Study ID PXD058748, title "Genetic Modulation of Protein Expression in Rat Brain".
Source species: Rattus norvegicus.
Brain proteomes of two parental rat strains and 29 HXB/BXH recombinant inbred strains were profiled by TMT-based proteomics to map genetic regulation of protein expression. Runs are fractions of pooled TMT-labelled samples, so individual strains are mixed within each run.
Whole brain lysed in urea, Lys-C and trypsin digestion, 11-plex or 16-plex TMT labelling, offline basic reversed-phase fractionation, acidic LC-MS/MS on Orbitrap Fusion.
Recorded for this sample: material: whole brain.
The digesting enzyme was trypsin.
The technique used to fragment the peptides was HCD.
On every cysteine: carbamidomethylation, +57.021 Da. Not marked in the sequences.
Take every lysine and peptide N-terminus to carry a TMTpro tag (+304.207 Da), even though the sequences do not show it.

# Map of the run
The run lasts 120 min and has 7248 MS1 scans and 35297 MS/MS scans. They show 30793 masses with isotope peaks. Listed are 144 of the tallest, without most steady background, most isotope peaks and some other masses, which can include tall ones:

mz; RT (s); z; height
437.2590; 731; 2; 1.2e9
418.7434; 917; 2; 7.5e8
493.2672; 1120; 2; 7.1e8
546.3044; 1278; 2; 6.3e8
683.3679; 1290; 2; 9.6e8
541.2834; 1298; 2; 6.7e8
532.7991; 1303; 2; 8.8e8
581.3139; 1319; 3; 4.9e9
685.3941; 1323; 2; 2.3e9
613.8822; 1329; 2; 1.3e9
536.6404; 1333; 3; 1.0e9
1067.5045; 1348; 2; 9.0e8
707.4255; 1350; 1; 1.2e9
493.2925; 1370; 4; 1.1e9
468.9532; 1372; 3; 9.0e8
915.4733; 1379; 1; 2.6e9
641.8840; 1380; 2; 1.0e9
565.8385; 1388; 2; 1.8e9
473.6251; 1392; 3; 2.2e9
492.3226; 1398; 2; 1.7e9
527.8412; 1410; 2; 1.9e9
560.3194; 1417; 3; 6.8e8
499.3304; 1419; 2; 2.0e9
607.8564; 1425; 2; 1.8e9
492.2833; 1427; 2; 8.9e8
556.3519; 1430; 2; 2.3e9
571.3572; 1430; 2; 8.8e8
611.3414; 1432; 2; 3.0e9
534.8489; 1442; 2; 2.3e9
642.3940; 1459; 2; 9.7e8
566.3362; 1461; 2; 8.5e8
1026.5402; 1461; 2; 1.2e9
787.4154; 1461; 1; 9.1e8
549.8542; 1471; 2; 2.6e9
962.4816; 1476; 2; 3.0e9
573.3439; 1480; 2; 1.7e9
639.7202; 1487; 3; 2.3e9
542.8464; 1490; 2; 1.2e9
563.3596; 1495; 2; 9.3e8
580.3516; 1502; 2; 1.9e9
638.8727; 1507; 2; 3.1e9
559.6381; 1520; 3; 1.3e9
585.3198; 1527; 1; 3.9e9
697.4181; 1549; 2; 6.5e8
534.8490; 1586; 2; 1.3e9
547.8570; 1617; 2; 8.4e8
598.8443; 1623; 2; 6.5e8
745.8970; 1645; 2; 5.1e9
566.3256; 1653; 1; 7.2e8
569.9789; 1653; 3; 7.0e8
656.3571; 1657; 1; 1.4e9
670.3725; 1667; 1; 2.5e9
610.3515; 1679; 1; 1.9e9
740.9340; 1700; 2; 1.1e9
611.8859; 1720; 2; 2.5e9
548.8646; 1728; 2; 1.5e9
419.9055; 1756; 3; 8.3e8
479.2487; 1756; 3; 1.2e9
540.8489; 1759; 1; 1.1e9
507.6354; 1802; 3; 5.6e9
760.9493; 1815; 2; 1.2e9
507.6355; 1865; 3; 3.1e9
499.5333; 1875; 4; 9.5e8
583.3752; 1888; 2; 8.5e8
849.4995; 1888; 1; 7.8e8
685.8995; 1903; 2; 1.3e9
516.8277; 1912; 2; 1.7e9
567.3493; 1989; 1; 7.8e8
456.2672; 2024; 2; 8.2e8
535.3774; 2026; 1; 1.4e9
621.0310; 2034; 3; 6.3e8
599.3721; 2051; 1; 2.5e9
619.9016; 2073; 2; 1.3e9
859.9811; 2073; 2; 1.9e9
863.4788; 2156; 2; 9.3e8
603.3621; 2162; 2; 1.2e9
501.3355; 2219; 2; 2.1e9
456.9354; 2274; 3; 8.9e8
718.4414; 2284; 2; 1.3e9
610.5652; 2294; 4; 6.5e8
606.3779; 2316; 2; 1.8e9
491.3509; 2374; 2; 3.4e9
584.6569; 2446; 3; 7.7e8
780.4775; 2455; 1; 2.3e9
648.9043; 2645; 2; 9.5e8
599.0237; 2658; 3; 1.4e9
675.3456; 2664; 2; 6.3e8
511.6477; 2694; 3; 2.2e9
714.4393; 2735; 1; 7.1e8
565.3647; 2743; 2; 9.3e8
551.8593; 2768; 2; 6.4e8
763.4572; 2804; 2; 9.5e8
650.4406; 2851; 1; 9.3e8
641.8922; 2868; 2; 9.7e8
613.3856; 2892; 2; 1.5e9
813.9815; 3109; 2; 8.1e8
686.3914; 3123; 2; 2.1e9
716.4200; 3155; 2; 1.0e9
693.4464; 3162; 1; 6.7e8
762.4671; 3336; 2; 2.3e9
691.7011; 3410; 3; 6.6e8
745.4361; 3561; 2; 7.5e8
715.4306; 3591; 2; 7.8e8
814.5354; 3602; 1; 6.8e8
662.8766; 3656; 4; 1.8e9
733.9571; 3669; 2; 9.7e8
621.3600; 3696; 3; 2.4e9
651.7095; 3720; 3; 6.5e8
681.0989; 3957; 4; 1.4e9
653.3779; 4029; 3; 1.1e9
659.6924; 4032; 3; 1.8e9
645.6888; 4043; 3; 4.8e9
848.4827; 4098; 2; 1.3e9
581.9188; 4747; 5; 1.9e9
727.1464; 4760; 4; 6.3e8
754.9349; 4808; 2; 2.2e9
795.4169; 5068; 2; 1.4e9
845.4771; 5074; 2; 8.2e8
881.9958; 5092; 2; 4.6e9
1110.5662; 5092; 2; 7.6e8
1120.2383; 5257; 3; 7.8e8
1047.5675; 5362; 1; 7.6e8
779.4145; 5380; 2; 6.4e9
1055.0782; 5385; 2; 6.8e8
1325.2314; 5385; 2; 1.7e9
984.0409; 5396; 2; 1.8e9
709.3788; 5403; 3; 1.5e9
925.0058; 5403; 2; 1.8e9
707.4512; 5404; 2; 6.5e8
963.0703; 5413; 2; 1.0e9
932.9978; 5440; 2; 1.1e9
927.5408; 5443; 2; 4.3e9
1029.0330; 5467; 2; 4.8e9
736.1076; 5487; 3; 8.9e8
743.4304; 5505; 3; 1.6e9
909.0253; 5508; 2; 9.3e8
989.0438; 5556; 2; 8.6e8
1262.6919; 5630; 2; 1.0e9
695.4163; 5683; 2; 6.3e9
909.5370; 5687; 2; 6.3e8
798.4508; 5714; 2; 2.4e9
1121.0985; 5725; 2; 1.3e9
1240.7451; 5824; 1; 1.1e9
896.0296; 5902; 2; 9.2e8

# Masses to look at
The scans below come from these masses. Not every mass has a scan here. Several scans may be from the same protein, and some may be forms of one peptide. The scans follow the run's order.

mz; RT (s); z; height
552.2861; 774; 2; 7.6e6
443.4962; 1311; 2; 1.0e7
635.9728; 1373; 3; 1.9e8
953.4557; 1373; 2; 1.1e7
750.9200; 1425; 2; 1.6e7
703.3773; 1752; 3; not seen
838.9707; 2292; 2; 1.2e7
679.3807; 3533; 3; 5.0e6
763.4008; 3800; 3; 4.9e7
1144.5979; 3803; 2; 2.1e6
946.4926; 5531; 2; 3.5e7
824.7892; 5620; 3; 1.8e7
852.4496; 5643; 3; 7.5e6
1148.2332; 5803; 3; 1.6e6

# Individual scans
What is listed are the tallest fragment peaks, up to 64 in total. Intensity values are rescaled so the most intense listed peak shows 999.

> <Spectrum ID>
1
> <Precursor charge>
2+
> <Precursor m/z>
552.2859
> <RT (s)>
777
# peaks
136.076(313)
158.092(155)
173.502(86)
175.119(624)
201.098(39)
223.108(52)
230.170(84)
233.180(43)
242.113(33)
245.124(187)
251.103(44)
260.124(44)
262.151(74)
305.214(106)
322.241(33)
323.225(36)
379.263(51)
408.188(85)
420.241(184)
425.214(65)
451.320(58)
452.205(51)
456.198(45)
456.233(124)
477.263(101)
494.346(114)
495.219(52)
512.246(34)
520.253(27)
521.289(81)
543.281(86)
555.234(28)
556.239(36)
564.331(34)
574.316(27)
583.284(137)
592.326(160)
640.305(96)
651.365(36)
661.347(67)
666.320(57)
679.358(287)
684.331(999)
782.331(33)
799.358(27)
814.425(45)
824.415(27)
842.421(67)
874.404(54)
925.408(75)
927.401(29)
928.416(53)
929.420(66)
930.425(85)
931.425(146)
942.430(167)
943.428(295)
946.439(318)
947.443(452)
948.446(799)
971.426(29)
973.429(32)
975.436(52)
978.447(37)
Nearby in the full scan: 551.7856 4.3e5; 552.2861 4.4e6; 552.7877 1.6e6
Peaks accounted for: 175.119 -> y(1) +R | 262.151 -> y(2) +S | 425.214 -> y(3) +Y | 512.246 -> y(4) +S | 583.284 -> y(5) +A | 684.331 -> y(6) +T | 420.241 -> b(1) +D | 521.289 -> b(2) +T | 592.326 -> b(3) +A | 679.358 -> b(4) +S | 842.421 -> b(5) +Y | 158.092 -> y(1)-NH3 | 245.124 -> y(2)-NH3 | 408.188 -> y(3)-NH3 | 495.219 -> y(4)-NH3 | 666.320 -> y(6)-H2O | 574.316 -> b(3)-H2O | 661.347 -> b(4)-H2O | 824.415 -> b(5)-H2O | 564.331 -> a(3) | 651.365 -> a(4) | 814.425 -> a(5) | 543.281 -> parent-H2O^2 | 223.108 -> int. SY-CO | 242.113 -> int. TAS-H2O | 251.103 -> int. SY | 260.124 -> int. TAS | 136.076 -> Y immonium | 305.214 -> intact tag
Proposed peptide: DTASYSR
Probability: 0.99
From: Sodium/hydrogen exchanger (Slc9a7, A0ABK0LXD6)

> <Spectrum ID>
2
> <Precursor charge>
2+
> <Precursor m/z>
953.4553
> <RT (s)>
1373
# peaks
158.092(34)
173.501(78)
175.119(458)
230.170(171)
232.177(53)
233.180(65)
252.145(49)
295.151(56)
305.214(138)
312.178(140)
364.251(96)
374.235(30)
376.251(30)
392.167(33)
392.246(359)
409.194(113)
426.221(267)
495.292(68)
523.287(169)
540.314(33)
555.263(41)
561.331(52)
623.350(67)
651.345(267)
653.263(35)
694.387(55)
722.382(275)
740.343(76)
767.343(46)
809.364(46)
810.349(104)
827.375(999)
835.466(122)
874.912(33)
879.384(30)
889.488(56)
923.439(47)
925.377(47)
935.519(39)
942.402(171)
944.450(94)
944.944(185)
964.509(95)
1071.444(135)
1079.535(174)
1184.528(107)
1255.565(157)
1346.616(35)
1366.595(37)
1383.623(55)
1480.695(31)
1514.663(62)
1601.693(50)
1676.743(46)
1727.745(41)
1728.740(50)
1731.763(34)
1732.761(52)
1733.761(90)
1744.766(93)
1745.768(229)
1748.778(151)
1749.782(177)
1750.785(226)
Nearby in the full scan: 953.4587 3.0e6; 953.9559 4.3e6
Peaks accounted for: 175.119 -> y(1) +R | 312.178 -> y(2) +H | 426.221 -> y(3) +N | 555.263 -> y(4) +E | 740.343 -> y(6) +GQ | 827.375 -> y(7) +S | 942.402 -> y(8) +D | 1071.444 -> y(9) +E | 1184.528 -> y(10) +I | 1255.565 -> y(11) +A | 1383.623 -> y(12) +Q | 1514.663 -> y(13) +M | 392.246 -> b(1) +S | 523.287 -> b(2) +M | 651.345 -> b(3) +Q | 722.382 -> b(4) +A | 835.466 -> b(5) +I | 964.509 -> b(6) +E | 1079.535 -> b(7) +D | 1480.695 -> b(11) | 158.092 -> y(1)-NH3 | 295.151 -> y(2)-NH3 | 409.194 -> y(3)-NH3 | 809.364 -> y(7)-H2O | 810.349 -> y(7)-NH3 | 925.377 -> y(8)-NH3 | 1366.595 -> y(12)-NH3 | 364.251 -> a(1) | 495.292 -> a(2) | 623.350 -> a(3) | 694.387 -> a(4) | 944.450 -> parent-H2O^2 | 944.944 -> parent-NH3^2 | 305.214 -> intact tag
Proposed peptide: SMQAIEDSGQENHR
Probability: 0.99
From: Long-chain-fatty-acid--CoA ligase 6 (Acsl6, P33124)

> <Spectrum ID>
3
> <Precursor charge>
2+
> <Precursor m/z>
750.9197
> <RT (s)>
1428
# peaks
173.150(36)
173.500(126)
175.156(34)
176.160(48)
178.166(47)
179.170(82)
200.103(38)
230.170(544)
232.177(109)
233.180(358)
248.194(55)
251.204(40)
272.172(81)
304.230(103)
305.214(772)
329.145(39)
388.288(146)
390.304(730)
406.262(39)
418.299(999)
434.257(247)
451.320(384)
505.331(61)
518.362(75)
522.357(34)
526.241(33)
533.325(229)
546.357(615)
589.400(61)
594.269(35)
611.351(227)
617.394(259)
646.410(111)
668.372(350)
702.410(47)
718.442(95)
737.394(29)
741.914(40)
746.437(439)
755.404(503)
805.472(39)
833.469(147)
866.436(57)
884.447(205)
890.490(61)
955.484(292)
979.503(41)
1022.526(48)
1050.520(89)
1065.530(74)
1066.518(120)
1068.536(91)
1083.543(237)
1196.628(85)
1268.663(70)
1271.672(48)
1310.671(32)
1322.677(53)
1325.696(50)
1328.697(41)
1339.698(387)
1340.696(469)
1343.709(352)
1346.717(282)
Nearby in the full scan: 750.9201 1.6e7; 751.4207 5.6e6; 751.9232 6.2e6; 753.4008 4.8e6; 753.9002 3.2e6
Peaks accounted for: 451.320 -> y(1) +K | 611.351 -> y(2) +C | 668.372 -> y(3) +G | 755.404 -> y(4) +S | 884.447 -> y(5) +E | 955.484 -> y(6) +A | 1083.543 -> y(7) +Q | 418.299 -> b(1) +I | 546.357 -> b(2) +Q | 617.394 -> b(3) +A | 746.437 -> b(4) +E | 833.469 -> b(5) +S | 890.490 -> b(6) +G | 1050.520 -> b(7) +C | 737.394 -> y(4)-H2O | 866.436 -> y(5)-H2O | 1065.530 -> y(7)-H2O | 1066.518 -> y(7)-NH3 | 390.304 -> a(1) | 518.362 -> a(2) | 589.400 -> a(3) | 718.442 -> a(4) | 805.472 -> a(5) | 1022.526 -> a(7) | 741.914 -> parent-H2O^2 | 200.103 -> int. QA | 329.145 -> int. QAE | 305.214 -> intact tag
Proposed peptide: IQAESGCK
Probability: 0.99
From: Far upstream element binding protein 3 (Fubp3, G3V829)

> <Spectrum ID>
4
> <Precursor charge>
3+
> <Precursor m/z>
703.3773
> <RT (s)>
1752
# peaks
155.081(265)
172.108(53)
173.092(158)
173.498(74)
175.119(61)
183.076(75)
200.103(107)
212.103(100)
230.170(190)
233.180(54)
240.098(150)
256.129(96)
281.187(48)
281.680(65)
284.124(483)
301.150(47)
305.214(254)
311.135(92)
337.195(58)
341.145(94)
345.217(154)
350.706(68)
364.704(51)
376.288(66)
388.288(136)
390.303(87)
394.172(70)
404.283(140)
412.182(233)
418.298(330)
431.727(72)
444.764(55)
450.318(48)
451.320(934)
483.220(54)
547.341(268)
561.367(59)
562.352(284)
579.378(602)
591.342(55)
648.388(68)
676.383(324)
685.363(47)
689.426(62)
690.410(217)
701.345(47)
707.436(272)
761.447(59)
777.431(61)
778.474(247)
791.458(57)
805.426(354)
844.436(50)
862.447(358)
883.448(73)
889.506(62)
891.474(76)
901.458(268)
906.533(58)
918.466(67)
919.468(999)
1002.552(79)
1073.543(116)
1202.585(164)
Peaks accounted for: 451.320 -> y(1) +K | 579.378 -> y(2) +Q | 707.436 -> y(3) +Q | 778.474 -> y(4) +A | 906.533 -> y(5) +Q | 418.298 -> b(1) +L | 547.341 -> b(2) +E | 676.383 -> b(3) +E | 805.426 -> b(4) +E | 862.447 -> b(5) +G | 919.468 -> b(6) +G | 1073.543 -> b(8) +PG | 1202.585 -> b(9) +E | 561.367 -> y(2)-H2O | 562.352 -> y(2)-NH3 | 281.680 -> y(2)-NH3^2 | 689.426 -> y(3)-H2O | 690.410 -> y(3)-NH3 | 761.447 -> y(4)-NH3 | 889.506 -> y(5)-NH3 | 844.436 -> b(5)-H2O | 901.458 -> b(6)-H2O | 390.303 -> a(1) | 648.388 -> a(3) | 777.431 -> a(4) | 891.474 -> a(6) | 155.081 -> int. GP | 172.108 -> int. QA-CO | 200.103 -> int. QA | 212.103 -> int. GGP | 284.124 -> int. PGE | 341.145 -> int. EGGP | 412.182 -> int. PGEQ | 483.220 -> int. PGEQA | 305.214 -> intact tag
Proposed peptide: LEEEGGPGEQAQQK
Probability: 0.99
From: Transcription elongation factor A like 5 (Tceal5, M0RDJ7)

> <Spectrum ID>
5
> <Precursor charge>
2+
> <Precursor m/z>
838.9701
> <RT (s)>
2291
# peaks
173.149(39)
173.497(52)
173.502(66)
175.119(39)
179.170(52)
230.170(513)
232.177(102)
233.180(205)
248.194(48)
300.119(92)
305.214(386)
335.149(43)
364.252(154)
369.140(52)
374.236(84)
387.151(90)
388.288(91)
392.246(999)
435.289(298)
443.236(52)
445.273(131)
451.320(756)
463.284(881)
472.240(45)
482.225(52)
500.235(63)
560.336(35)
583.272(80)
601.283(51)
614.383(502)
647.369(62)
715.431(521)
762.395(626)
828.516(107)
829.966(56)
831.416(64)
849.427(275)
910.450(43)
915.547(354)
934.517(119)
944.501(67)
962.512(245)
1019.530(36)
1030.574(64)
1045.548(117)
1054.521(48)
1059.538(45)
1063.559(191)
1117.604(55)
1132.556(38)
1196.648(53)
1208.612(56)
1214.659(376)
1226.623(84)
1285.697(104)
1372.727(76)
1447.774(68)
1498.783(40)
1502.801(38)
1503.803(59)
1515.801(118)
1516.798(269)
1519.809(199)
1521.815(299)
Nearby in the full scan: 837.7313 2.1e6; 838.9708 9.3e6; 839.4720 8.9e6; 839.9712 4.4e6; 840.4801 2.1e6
Peaks accounted for: 451.320 -> y(1) +K | 614.383 -> y(2) +Y | 715.431 -> y(3) +T | 828.516 -> y(4) +L | 915.547 -> y(5) +S | 1030.574 -> y(6) +D | 1117.604 -> y(7) +S | 1214.659 -> y(8) +P | 1285.697 -> y(9) +A | 392.246 -> b(1) +S | 463.284 -> b(2) +A | 560.336 -> b(3) +P | 647.369 -> b(4) +S | 762.395 -> b(5) +D | 849.427 -> b(6) +S | 962.512 -> b(7) +L | 1063.559 -> b(8) +T | 1226.623 -> b(9) +Y | 1196.648 -> y(8)-H2O | 445.273 -> b(2)-H2O | 831.416 -> b(6)-H2O | 944.501 -> b(7)-H2O | 1045.548 -> b(8)-H2O | 1208.612 -> b(9)-H2O | 364.252 -> a(1) | 435.289 -> a(2) | 934.517 -> a(7) | 829.966 -> parent-H2O^2 | 300.119 -> int. PSD | 387.151 -> int. PSDS | 500.235 -> int. PSDSL | 601.283 -> int. PSDSLT | 305.214 -> intact tag
Proposed peptide: SAPSDSLTYK
Probability: 0.99
From: Rab3 GTPase-activating protein catalytic subunit (Fragments) (Rab3gap1, P69735)

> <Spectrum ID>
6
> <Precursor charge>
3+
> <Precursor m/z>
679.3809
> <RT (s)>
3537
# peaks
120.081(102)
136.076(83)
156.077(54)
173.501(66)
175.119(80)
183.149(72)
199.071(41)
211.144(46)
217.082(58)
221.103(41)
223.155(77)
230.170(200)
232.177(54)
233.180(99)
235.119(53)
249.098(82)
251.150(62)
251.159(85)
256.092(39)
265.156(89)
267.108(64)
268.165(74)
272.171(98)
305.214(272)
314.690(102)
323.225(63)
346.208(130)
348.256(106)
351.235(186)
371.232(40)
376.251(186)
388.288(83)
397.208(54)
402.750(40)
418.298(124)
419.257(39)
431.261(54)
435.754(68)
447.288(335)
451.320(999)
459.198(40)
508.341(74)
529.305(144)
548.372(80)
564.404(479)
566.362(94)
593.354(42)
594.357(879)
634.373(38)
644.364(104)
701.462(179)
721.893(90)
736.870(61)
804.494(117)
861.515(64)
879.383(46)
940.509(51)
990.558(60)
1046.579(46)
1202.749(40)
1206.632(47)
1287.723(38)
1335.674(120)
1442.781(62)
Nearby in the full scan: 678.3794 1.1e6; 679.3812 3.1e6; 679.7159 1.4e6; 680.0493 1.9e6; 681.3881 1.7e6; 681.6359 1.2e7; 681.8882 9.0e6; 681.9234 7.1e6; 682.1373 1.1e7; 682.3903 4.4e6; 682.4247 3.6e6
Peaks accounted for: 451.320 -> y(1) +K | 564.404 -> y(2) +I | 701.462 -> y(3) +H | 351.235 -> y(3)^2 | 1046.579 -> y(6) +SEE | 1442.781 -> y(10) | 721.893 -> y(10)^2 | 376.251 -> b(1) +A | 447.288 -> b(2) +A | 594.357 -> b(3) +F | 804.494 -> b(5) +PL | 861.515 -> b(6) +G | 990.558 -> b(7) +E | 1206.632 -> b(9) +SE | 1335.674 -> b(10) +E | 736.870 -> b(11)^2 +H | 348.256 -> a(1) | 566.362 -> a(3) | 183.149 -> int. PL-CO | 199.071 -> int. ES-H2O | 211.144 -> int. PL | 217.082 -> int. ES | 223.155 -> int. HI-CO | 249.098 -> int. EH-H2O | 251.150 -> int. HI | 267.108 -> int. EH | 268.165 -> int. PLG | 397.208 -> int. PLGE | 120.081 -> F immonium | 305.214 -> intact tag
Proposed peptide: AAFPLGESEEHIK
Probability: 0.99
From: Embigin (Emb, O88775)

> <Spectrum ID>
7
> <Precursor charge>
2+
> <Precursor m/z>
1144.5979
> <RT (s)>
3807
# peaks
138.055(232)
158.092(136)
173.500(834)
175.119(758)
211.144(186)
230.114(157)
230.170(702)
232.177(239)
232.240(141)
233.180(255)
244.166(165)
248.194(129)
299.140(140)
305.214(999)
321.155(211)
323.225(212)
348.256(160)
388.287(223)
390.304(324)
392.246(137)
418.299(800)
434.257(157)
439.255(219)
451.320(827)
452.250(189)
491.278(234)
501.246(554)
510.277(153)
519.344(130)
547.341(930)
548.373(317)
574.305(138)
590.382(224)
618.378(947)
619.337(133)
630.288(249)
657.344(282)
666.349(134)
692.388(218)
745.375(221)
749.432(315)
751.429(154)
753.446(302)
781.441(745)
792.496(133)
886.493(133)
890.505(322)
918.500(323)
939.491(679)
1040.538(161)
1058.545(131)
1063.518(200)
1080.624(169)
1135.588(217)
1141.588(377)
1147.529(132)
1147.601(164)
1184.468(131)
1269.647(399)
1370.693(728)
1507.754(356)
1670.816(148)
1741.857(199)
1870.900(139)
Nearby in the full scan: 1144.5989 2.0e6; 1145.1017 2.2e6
Peaks accounted for: 175.119 -> y(1) +R | 501.246 -> y(3) +YY | 630.288 -> y(4) +E | 939.491 -> y(7) +PLV | 1040.538 -> y(8) +T | 1141.588 -> y(9) +T | 1269.647 -> y(10) +Q | 1370.693 -> y(11) +T | 1507.754 -> y(12) +H | 1670.816 -> y(13) +Y | 1741.857 -> y(14) +A | 1870.900 -> y(15) +E | 418.299 -> b(1) +L | 547.341 -> b(2) +E | 618.378 -> b(3) +A | 781.441 -> b(4) +Y | 918.500 -> b(5) +H | 1147.601 -> b(7) +TQ | 158.092 -> y(1)-NH3 | 321.155 -> y(2)-NH3 | 745.375 -> y(12)-H2O^2 | 666.349 -> b(9)-H2O^2 | 390.304 -> a(1) | 519.344 -> a(2) | 590.382 -> a(3) | 753.446 -> a(4) | 890.505 -> a(5) | 1135.588 -> parent-H2O^2 | 211.144 -> int. PL | 230.114 -> int. TQ | 439.255 -> int. PLVE | 305.214 -> intact tag
Proposed peptide: LEAYHTQTTPLVEYYR
Probability: 0.99
From: Adenylate kinase 2, mitochondrial (Ak2, P29410)

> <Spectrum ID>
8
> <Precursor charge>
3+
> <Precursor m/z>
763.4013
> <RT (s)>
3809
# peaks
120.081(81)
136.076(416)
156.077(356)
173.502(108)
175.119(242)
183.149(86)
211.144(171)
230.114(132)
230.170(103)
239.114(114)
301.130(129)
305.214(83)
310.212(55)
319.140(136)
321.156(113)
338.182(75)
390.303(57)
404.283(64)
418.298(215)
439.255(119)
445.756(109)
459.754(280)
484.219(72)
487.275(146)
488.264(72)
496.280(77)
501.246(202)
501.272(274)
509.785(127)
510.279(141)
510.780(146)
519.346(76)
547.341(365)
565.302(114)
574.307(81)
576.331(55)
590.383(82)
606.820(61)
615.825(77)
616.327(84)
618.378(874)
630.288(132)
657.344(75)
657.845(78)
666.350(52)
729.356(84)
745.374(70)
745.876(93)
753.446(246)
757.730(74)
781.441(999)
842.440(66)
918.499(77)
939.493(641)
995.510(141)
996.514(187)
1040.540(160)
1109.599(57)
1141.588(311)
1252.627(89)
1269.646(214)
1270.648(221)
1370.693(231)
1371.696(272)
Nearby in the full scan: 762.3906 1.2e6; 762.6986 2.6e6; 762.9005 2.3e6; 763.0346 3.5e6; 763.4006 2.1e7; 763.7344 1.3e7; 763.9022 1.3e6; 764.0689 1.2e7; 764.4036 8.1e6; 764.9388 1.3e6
Same neutral mass as scan 7, at another charge and at about the same time. Shared peaks include that scan's y(1), y(3), y(4), y(7), y(8), y(9), y(10) and y(11).
Peaks accounted for: 175.119 -> y(1) +R | 338.182 -> y(2) +Y | 501.246 -> y(3) +Y | 630.288 -> y(4) +E | 729.356 -> y(5) +V | 842.440 -> y(6) +L | 939.493 -> y(7) +P | 1040.540 -> y(8) +T | 1141.588 -> y(9) +T | 1269.646 -> y(10) +Q | 1370.693 -> y(11) +T | 418.298 -> b(1) +L | 547.341 -> b(2) +E | 618.378 -> b(3) +A | 781.441 -> b(4) +Y | 918.499 -> b(5) +H | 459.754 -> b(5)^2 | 510.279 -> b(6)^2 +T | 574.307 -> b(7)^2 +Q | 321.156 -> y(2)-NH3 | 484.219 -> y(3)-NH3 | 1252.627 -> y(10)-NH3 | 745.374 -> y(12)-H2O^2 | 501.272 -> b(6)-H2O^2 | 565.302 -> b(7)-H2O^2 | 615.825 -> b(8)-H2O^2 | 666.350 -> b(9)-H2O^2 | 390.303 -> a(1) | 519.346 -> a(2) | 590.383 -> a(3) | 753.446 -> a(4) | 757.730 -> parent-NH3^3 | 183.149 -> int. PL-CO | 211.144 -> int. PL | 230.114 -> int. TQ | 239.114 -> int. HT | 301.130 -> int. YH | 310.212 -> int. PLV | 439.255 -> int. PLVE | 136.076 -> Y immonium | 305.214 -> intact tag | 510.780 -> b(6)^2 isotope | 616.327 -> b(8)-H2O^2 isotope | 745.876 -> y(12)-H2O^2 isotope | 1270.648 -> y(10) isotope | 1371.696 -> y(11) isotope
Proposed peptide: LEAYHTQTTPLVEYYR
Probability: 0.99
From: Adenylate kinase 2, mitochondrial (Ak2, P29410)

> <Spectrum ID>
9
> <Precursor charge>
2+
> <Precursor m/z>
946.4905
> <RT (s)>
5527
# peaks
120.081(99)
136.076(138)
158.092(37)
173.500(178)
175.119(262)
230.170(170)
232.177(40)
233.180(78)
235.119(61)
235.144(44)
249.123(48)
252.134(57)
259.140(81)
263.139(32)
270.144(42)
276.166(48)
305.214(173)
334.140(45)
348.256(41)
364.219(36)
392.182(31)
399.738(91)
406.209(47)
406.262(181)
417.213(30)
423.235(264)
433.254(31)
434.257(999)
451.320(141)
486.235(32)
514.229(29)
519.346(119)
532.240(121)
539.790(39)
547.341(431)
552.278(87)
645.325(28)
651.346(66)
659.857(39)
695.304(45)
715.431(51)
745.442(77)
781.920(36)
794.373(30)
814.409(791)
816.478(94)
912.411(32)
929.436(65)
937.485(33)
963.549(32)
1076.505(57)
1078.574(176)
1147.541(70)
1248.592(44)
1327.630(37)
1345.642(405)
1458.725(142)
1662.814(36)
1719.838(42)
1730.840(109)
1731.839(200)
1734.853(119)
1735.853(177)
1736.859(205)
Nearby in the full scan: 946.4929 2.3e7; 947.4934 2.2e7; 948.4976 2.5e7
Peaks accounted for: 175.119 -> y(1) +R | 276.166 -> y(2) +T | 423.235 -> y(3) +F | 552.278 -> y(4) +E | 651.346 -> y(5) +V | 814.409 -> y(6) +Y | 929.436 -> y(7) +D | 1076.505 -> y(8) +F | 1147.541 -> y(9) +A | 1248.592 -> y(10) +T | 1345.642 -> y(11) +P | 1458.725 -> y(12) +L | 434.257 -> b(1) +E | 547.341 -> b(2) +L | 745.442 -> b(4) +PT | 816.478 -> b(5) +A | 963.549 -> b(6) +F | 1078.574 -> b(7) +D | 158.092 -> y(1)-NH3 | 259.140 -> y(2)-NH3 | 406.209 -> y(3)-NH3 | 912.411 -> y(7)-NH3 | 1327.630 -> y(11)-H2O | 406.262 -> a(1) | 519.346 -> a(2) | 937.485 -> parent-H2O^2 | 235.144 -> int. YV-CO | 249.123 -> int. FT | 252.134 -> int. PTA-H2O | 263.139 -> int. YV | 270.144 -> int. PTA | 334.140 -> int. AFD | 392.182 -> int. YVE | 417.213 -> int. PTAF | 532.240 -> int. PTAFD | 695.304 -> int. PTAFDY | 120.081 -> F immonium | 136.076 -> Y immonium | 305.214 -> intact tag
Proposed peptide: ELPTAFDYVEFTR
Probability: 0.99
From: Spectrin alpha chain, non-erythrocytic 1 (Sptan1, P16086)

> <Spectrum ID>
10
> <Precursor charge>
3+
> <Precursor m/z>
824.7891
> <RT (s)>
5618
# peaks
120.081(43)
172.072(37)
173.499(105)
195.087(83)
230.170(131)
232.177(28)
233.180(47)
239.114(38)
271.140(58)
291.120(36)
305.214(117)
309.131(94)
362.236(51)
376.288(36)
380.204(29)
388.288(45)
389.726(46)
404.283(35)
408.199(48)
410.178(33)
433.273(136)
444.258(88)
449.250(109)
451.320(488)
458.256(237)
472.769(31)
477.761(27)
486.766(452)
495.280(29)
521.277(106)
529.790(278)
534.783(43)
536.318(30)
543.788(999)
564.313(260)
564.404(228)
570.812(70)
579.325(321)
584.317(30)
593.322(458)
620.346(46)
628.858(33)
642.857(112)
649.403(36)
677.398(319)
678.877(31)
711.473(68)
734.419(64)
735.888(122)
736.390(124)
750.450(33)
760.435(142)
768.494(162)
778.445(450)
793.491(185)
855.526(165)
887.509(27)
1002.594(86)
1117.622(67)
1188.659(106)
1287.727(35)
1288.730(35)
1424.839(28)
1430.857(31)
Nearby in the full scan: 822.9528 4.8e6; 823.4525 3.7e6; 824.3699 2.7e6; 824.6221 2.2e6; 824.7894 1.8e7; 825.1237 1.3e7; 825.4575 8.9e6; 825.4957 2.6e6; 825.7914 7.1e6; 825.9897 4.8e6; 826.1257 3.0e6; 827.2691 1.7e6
Peaks accounted for: 451.320 -> y(1) +K | 564.404 -> y(2) +L | 711.473 -> y(3) +F | 768.494 -> y(4) +G | 855.526 -> y(5) +S | 1002.594 -> y(6) +F | 1117.622 -> y(7) +D | 1188.659 -> y(8) +A | 1287.727 -> y(9) +V | 362.236 -> b(1) +G | 433.273 -> b(2) +A | 564.313 -> b(3) +M | 677.398 -> b(4) +L | 778.445 -> b(5) +T | 458.256 -> b(6)^2 +H | 486.766 -> b(7)^2 +G | 543.788 -> b(8)^2 +N | 593.322 -> b(9)^2 +V | 642.857 -> b(10)^2 +V | 735.888 -> b(12)^2 +AD | 760.435 -> b(5)-H2O | 449.250 -> b(6)-H2O^2 | 477.761 -> b(7)-H2O^2 | 534.783 -> b(8)-H2O^2 | 584.317 -> b(9)-H2O^2 | 536.318 -> a(3) | 649.403 -> a(4) | 750.450 -> a(5) | 172.072 -> int. GN | 195.087 -> int. HG | 239.114 -> int. TH | 271.140 -> int. GNV | 309.131 -> int. HGN | 408.199 -> int. HGNV | 410.178 -> int. THGN | 120.081 -> F immonium | 305.214 -> intact tag | 736.390 -> b(12)^2 isotope | 1288.730 -> y(9) isotope
Proposed peptide: GAMLTHGNVVADFSGFLK
Probability: 0.99
From: Long-chain-fatty-acid--CoA ligase 6 (Acsl6, P33124)

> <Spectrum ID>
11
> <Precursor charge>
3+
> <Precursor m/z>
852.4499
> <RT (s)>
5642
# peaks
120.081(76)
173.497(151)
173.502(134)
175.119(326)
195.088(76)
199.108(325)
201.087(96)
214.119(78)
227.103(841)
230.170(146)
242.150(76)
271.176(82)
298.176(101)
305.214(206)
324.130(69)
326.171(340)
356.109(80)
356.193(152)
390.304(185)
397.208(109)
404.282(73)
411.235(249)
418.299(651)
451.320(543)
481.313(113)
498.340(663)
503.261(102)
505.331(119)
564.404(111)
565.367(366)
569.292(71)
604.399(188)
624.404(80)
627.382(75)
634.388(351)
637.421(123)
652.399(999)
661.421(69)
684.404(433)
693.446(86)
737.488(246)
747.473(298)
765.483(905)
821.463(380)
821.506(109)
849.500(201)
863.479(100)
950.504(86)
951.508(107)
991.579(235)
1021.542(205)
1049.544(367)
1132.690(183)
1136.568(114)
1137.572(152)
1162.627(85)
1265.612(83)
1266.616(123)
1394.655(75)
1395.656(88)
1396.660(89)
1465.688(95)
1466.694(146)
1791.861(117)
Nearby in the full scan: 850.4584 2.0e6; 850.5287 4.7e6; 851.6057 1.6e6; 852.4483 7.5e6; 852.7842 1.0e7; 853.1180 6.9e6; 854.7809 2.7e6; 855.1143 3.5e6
Peaks accounted for: 175.119 -> y(1) +R | 498.340 -> y(4) +PLL | 627.382 -> y(5) +E | 684.404 -> y(6) +G | 821.463 -> y(7) +H | 411.235 -> y(7)^2 | 950.504 -> y(8) +E | 1021.542 -> y(9) +A | 1136.568 -> y(10) +D | 1265.612 -> y(11) +E | 1394.655 -> y(12) +E | 1465.688 -> y(13) +A | 418.299 -> b(1) +L | 565.367 -> b(2) +F | 652.399 -> b(3) +S | 765.483 -> b(4) +I | 991.579 -> b(6) +PE | 271.176 -> y(2)-NH3 | 481.313 -> y(4)-NH3 | 634.388 -> b(3)-H2O | 747.473 -> b(4)-H2O | 390.304 -> a(1) | 624.404 -> a(3) | 737.488 -> a(4) | 195.088 -> int. HG | 199.108 -> int. PE-CO | 201.087 -> int. AE | 227.103 -> int. PE | 298.176 -> int. SIP | 324.130 -> int. EHG | 326.171 -> int. PEV | 397.208 -> int. PEVA | 120.081 -> F immonium | 305.214 -> intact tag | 1137.572 -> y(10) isotope | 1266.616 -> y(11) isotope | 1395.656 -> y(12) isotope | 1396.660 -> y(12) 2nd isotope | 1466.694 -> y(13) isotope
Proposed peptide: LFSIPEVAEEDAEHGEPLLR
Probability: 0.99
From: RIMS binding protein 2 (Rimbp2, D4A2L1)

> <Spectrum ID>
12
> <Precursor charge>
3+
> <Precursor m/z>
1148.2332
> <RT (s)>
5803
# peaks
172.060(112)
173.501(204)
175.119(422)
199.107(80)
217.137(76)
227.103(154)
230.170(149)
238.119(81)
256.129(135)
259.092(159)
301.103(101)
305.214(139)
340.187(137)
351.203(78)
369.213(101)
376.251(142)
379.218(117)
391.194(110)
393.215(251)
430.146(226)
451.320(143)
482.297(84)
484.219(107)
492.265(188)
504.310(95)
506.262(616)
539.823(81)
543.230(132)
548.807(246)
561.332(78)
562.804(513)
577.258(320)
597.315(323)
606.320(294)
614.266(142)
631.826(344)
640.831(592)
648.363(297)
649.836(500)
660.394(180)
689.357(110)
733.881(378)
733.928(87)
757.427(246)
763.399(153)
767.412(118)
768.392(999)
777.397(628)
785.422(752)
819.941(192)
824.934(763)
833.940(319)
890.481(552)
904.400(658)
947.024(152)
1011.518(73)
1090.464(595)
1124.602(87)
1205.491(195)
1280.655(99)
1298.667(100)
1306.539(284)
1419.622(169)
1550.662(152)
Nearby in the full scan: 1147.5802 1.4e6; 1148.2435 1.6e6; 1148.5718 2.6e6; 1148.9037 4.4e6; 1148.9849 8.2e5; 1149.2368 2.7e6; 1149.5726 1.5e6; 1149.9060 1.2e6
Peaks accounted for: 175.119 -> y(1) +R | 391.194 -> y(3) +TD | 577.258 -> y(5) +GE | 904.400 -> y(8) +PTE | 1090.464 -> y(10) +GE | 1205.491 -> y(11) +D | 1306.539 -> y(12) +T | 1419.622 -> y(13) +L | 1550.662 -> y(14) +M | 376.251 -> b(1) +A | 504.310 -> b(2) +Q | 561.332 -> b(3) +G | 648.363 -> b(4) +S | 785.422 -> b(5) +H | 393.215 -> b(5)^2 | 1011.518 -> b(7) +PE | 506.262 -> b(7)^2 | 1124.602 -> b(8) +L | 562.804 -> b(8)^2 | 606.320 -> b(9)^2 +S | 1298.667 -> b(10) +S | 649.836 -> b(10)^2 | 733.881 -> b(12)^2 +PA | 777.397 -> b(13)^2 +S | 833.940 -> b(14)^2 +I | 890.481 -> b(15)^2 +L | 947.024 -> b(16)^2 +I | 767.412 -> b(5)-H2O | 768.392 -> b(5)-NH3 | 597.315 -> b(9)-H2O^2 | 1280.655 -> b(10)-H2O | 640.831 -> b(10)-H2O^2 | 689.357 -> b(11)-H2O^2 | 824.934 -> b(14)-H2O^2 | 757.427 -> a(5) | 199.107 -> int. PT | 227.103 -> int. PE | 238.119 -> int. SPA-H2O | 256.129 -> int. SPA | 340.187 -> int. PEL | 369.213 -> int. PASI | 482.297 -> int. PASIL | 305.214 -> intact tag
Proposed peptide: AQGSHPELSSPASILIMLTDGEPTEGETDR
Probability: 0.99
From: Inter-alpha-trypsin inhibitor heavy chain H1 (Itih1, B2RYM3)

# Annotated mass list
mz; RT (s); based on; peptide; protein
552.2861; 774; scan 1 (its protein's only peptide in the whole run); DTASYSR; Slc9a7 (rests on one peptide)
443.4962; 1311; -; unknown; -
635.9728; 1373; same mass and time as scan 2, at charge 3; SMQAIEDSGQENHR; Acsl6
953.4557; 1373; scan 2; SMQAIEDSGQENHR; Acsl6
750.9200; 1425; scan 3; IQAESGCK; Fubp3
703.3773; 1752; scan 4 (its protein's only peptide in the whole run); LEEEGGPGEQAQQK; Tceal5 (rests on one peptide)
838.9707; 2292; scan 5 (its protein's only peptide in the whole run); SAPSDSLTYK; Rab3gap1 (rests on one peptide)
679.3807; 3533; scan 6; AAFPLGESEEHIK; Emb
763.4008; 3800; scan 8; LEAYHTQTTPLVEYYR; Ak2
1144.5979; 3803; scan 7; LEAYHTQTTPLVEYYR; Ak2
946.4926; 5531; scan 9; ELPTAFDYVEFTR; Sptan1
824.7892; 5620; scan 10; GAMLTHGNVVADFSGFLK; Acsl6
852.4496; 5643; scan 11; LFSIPEVAEEDAEHGEPLLR; Rimbp2
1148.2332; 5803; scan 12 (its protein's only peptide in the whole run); AQGSHPELSSPASILIMLTDGEPTEGETDR; Itih1 (rests on one peptide)

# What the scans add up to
- Scans 2 and 10: 2 peptides of Long-chain-fatty-acid--CoA ligase 6 (Acsl6, P33124). These scans cover residues 247-260 and 285-302 of its 697 residues.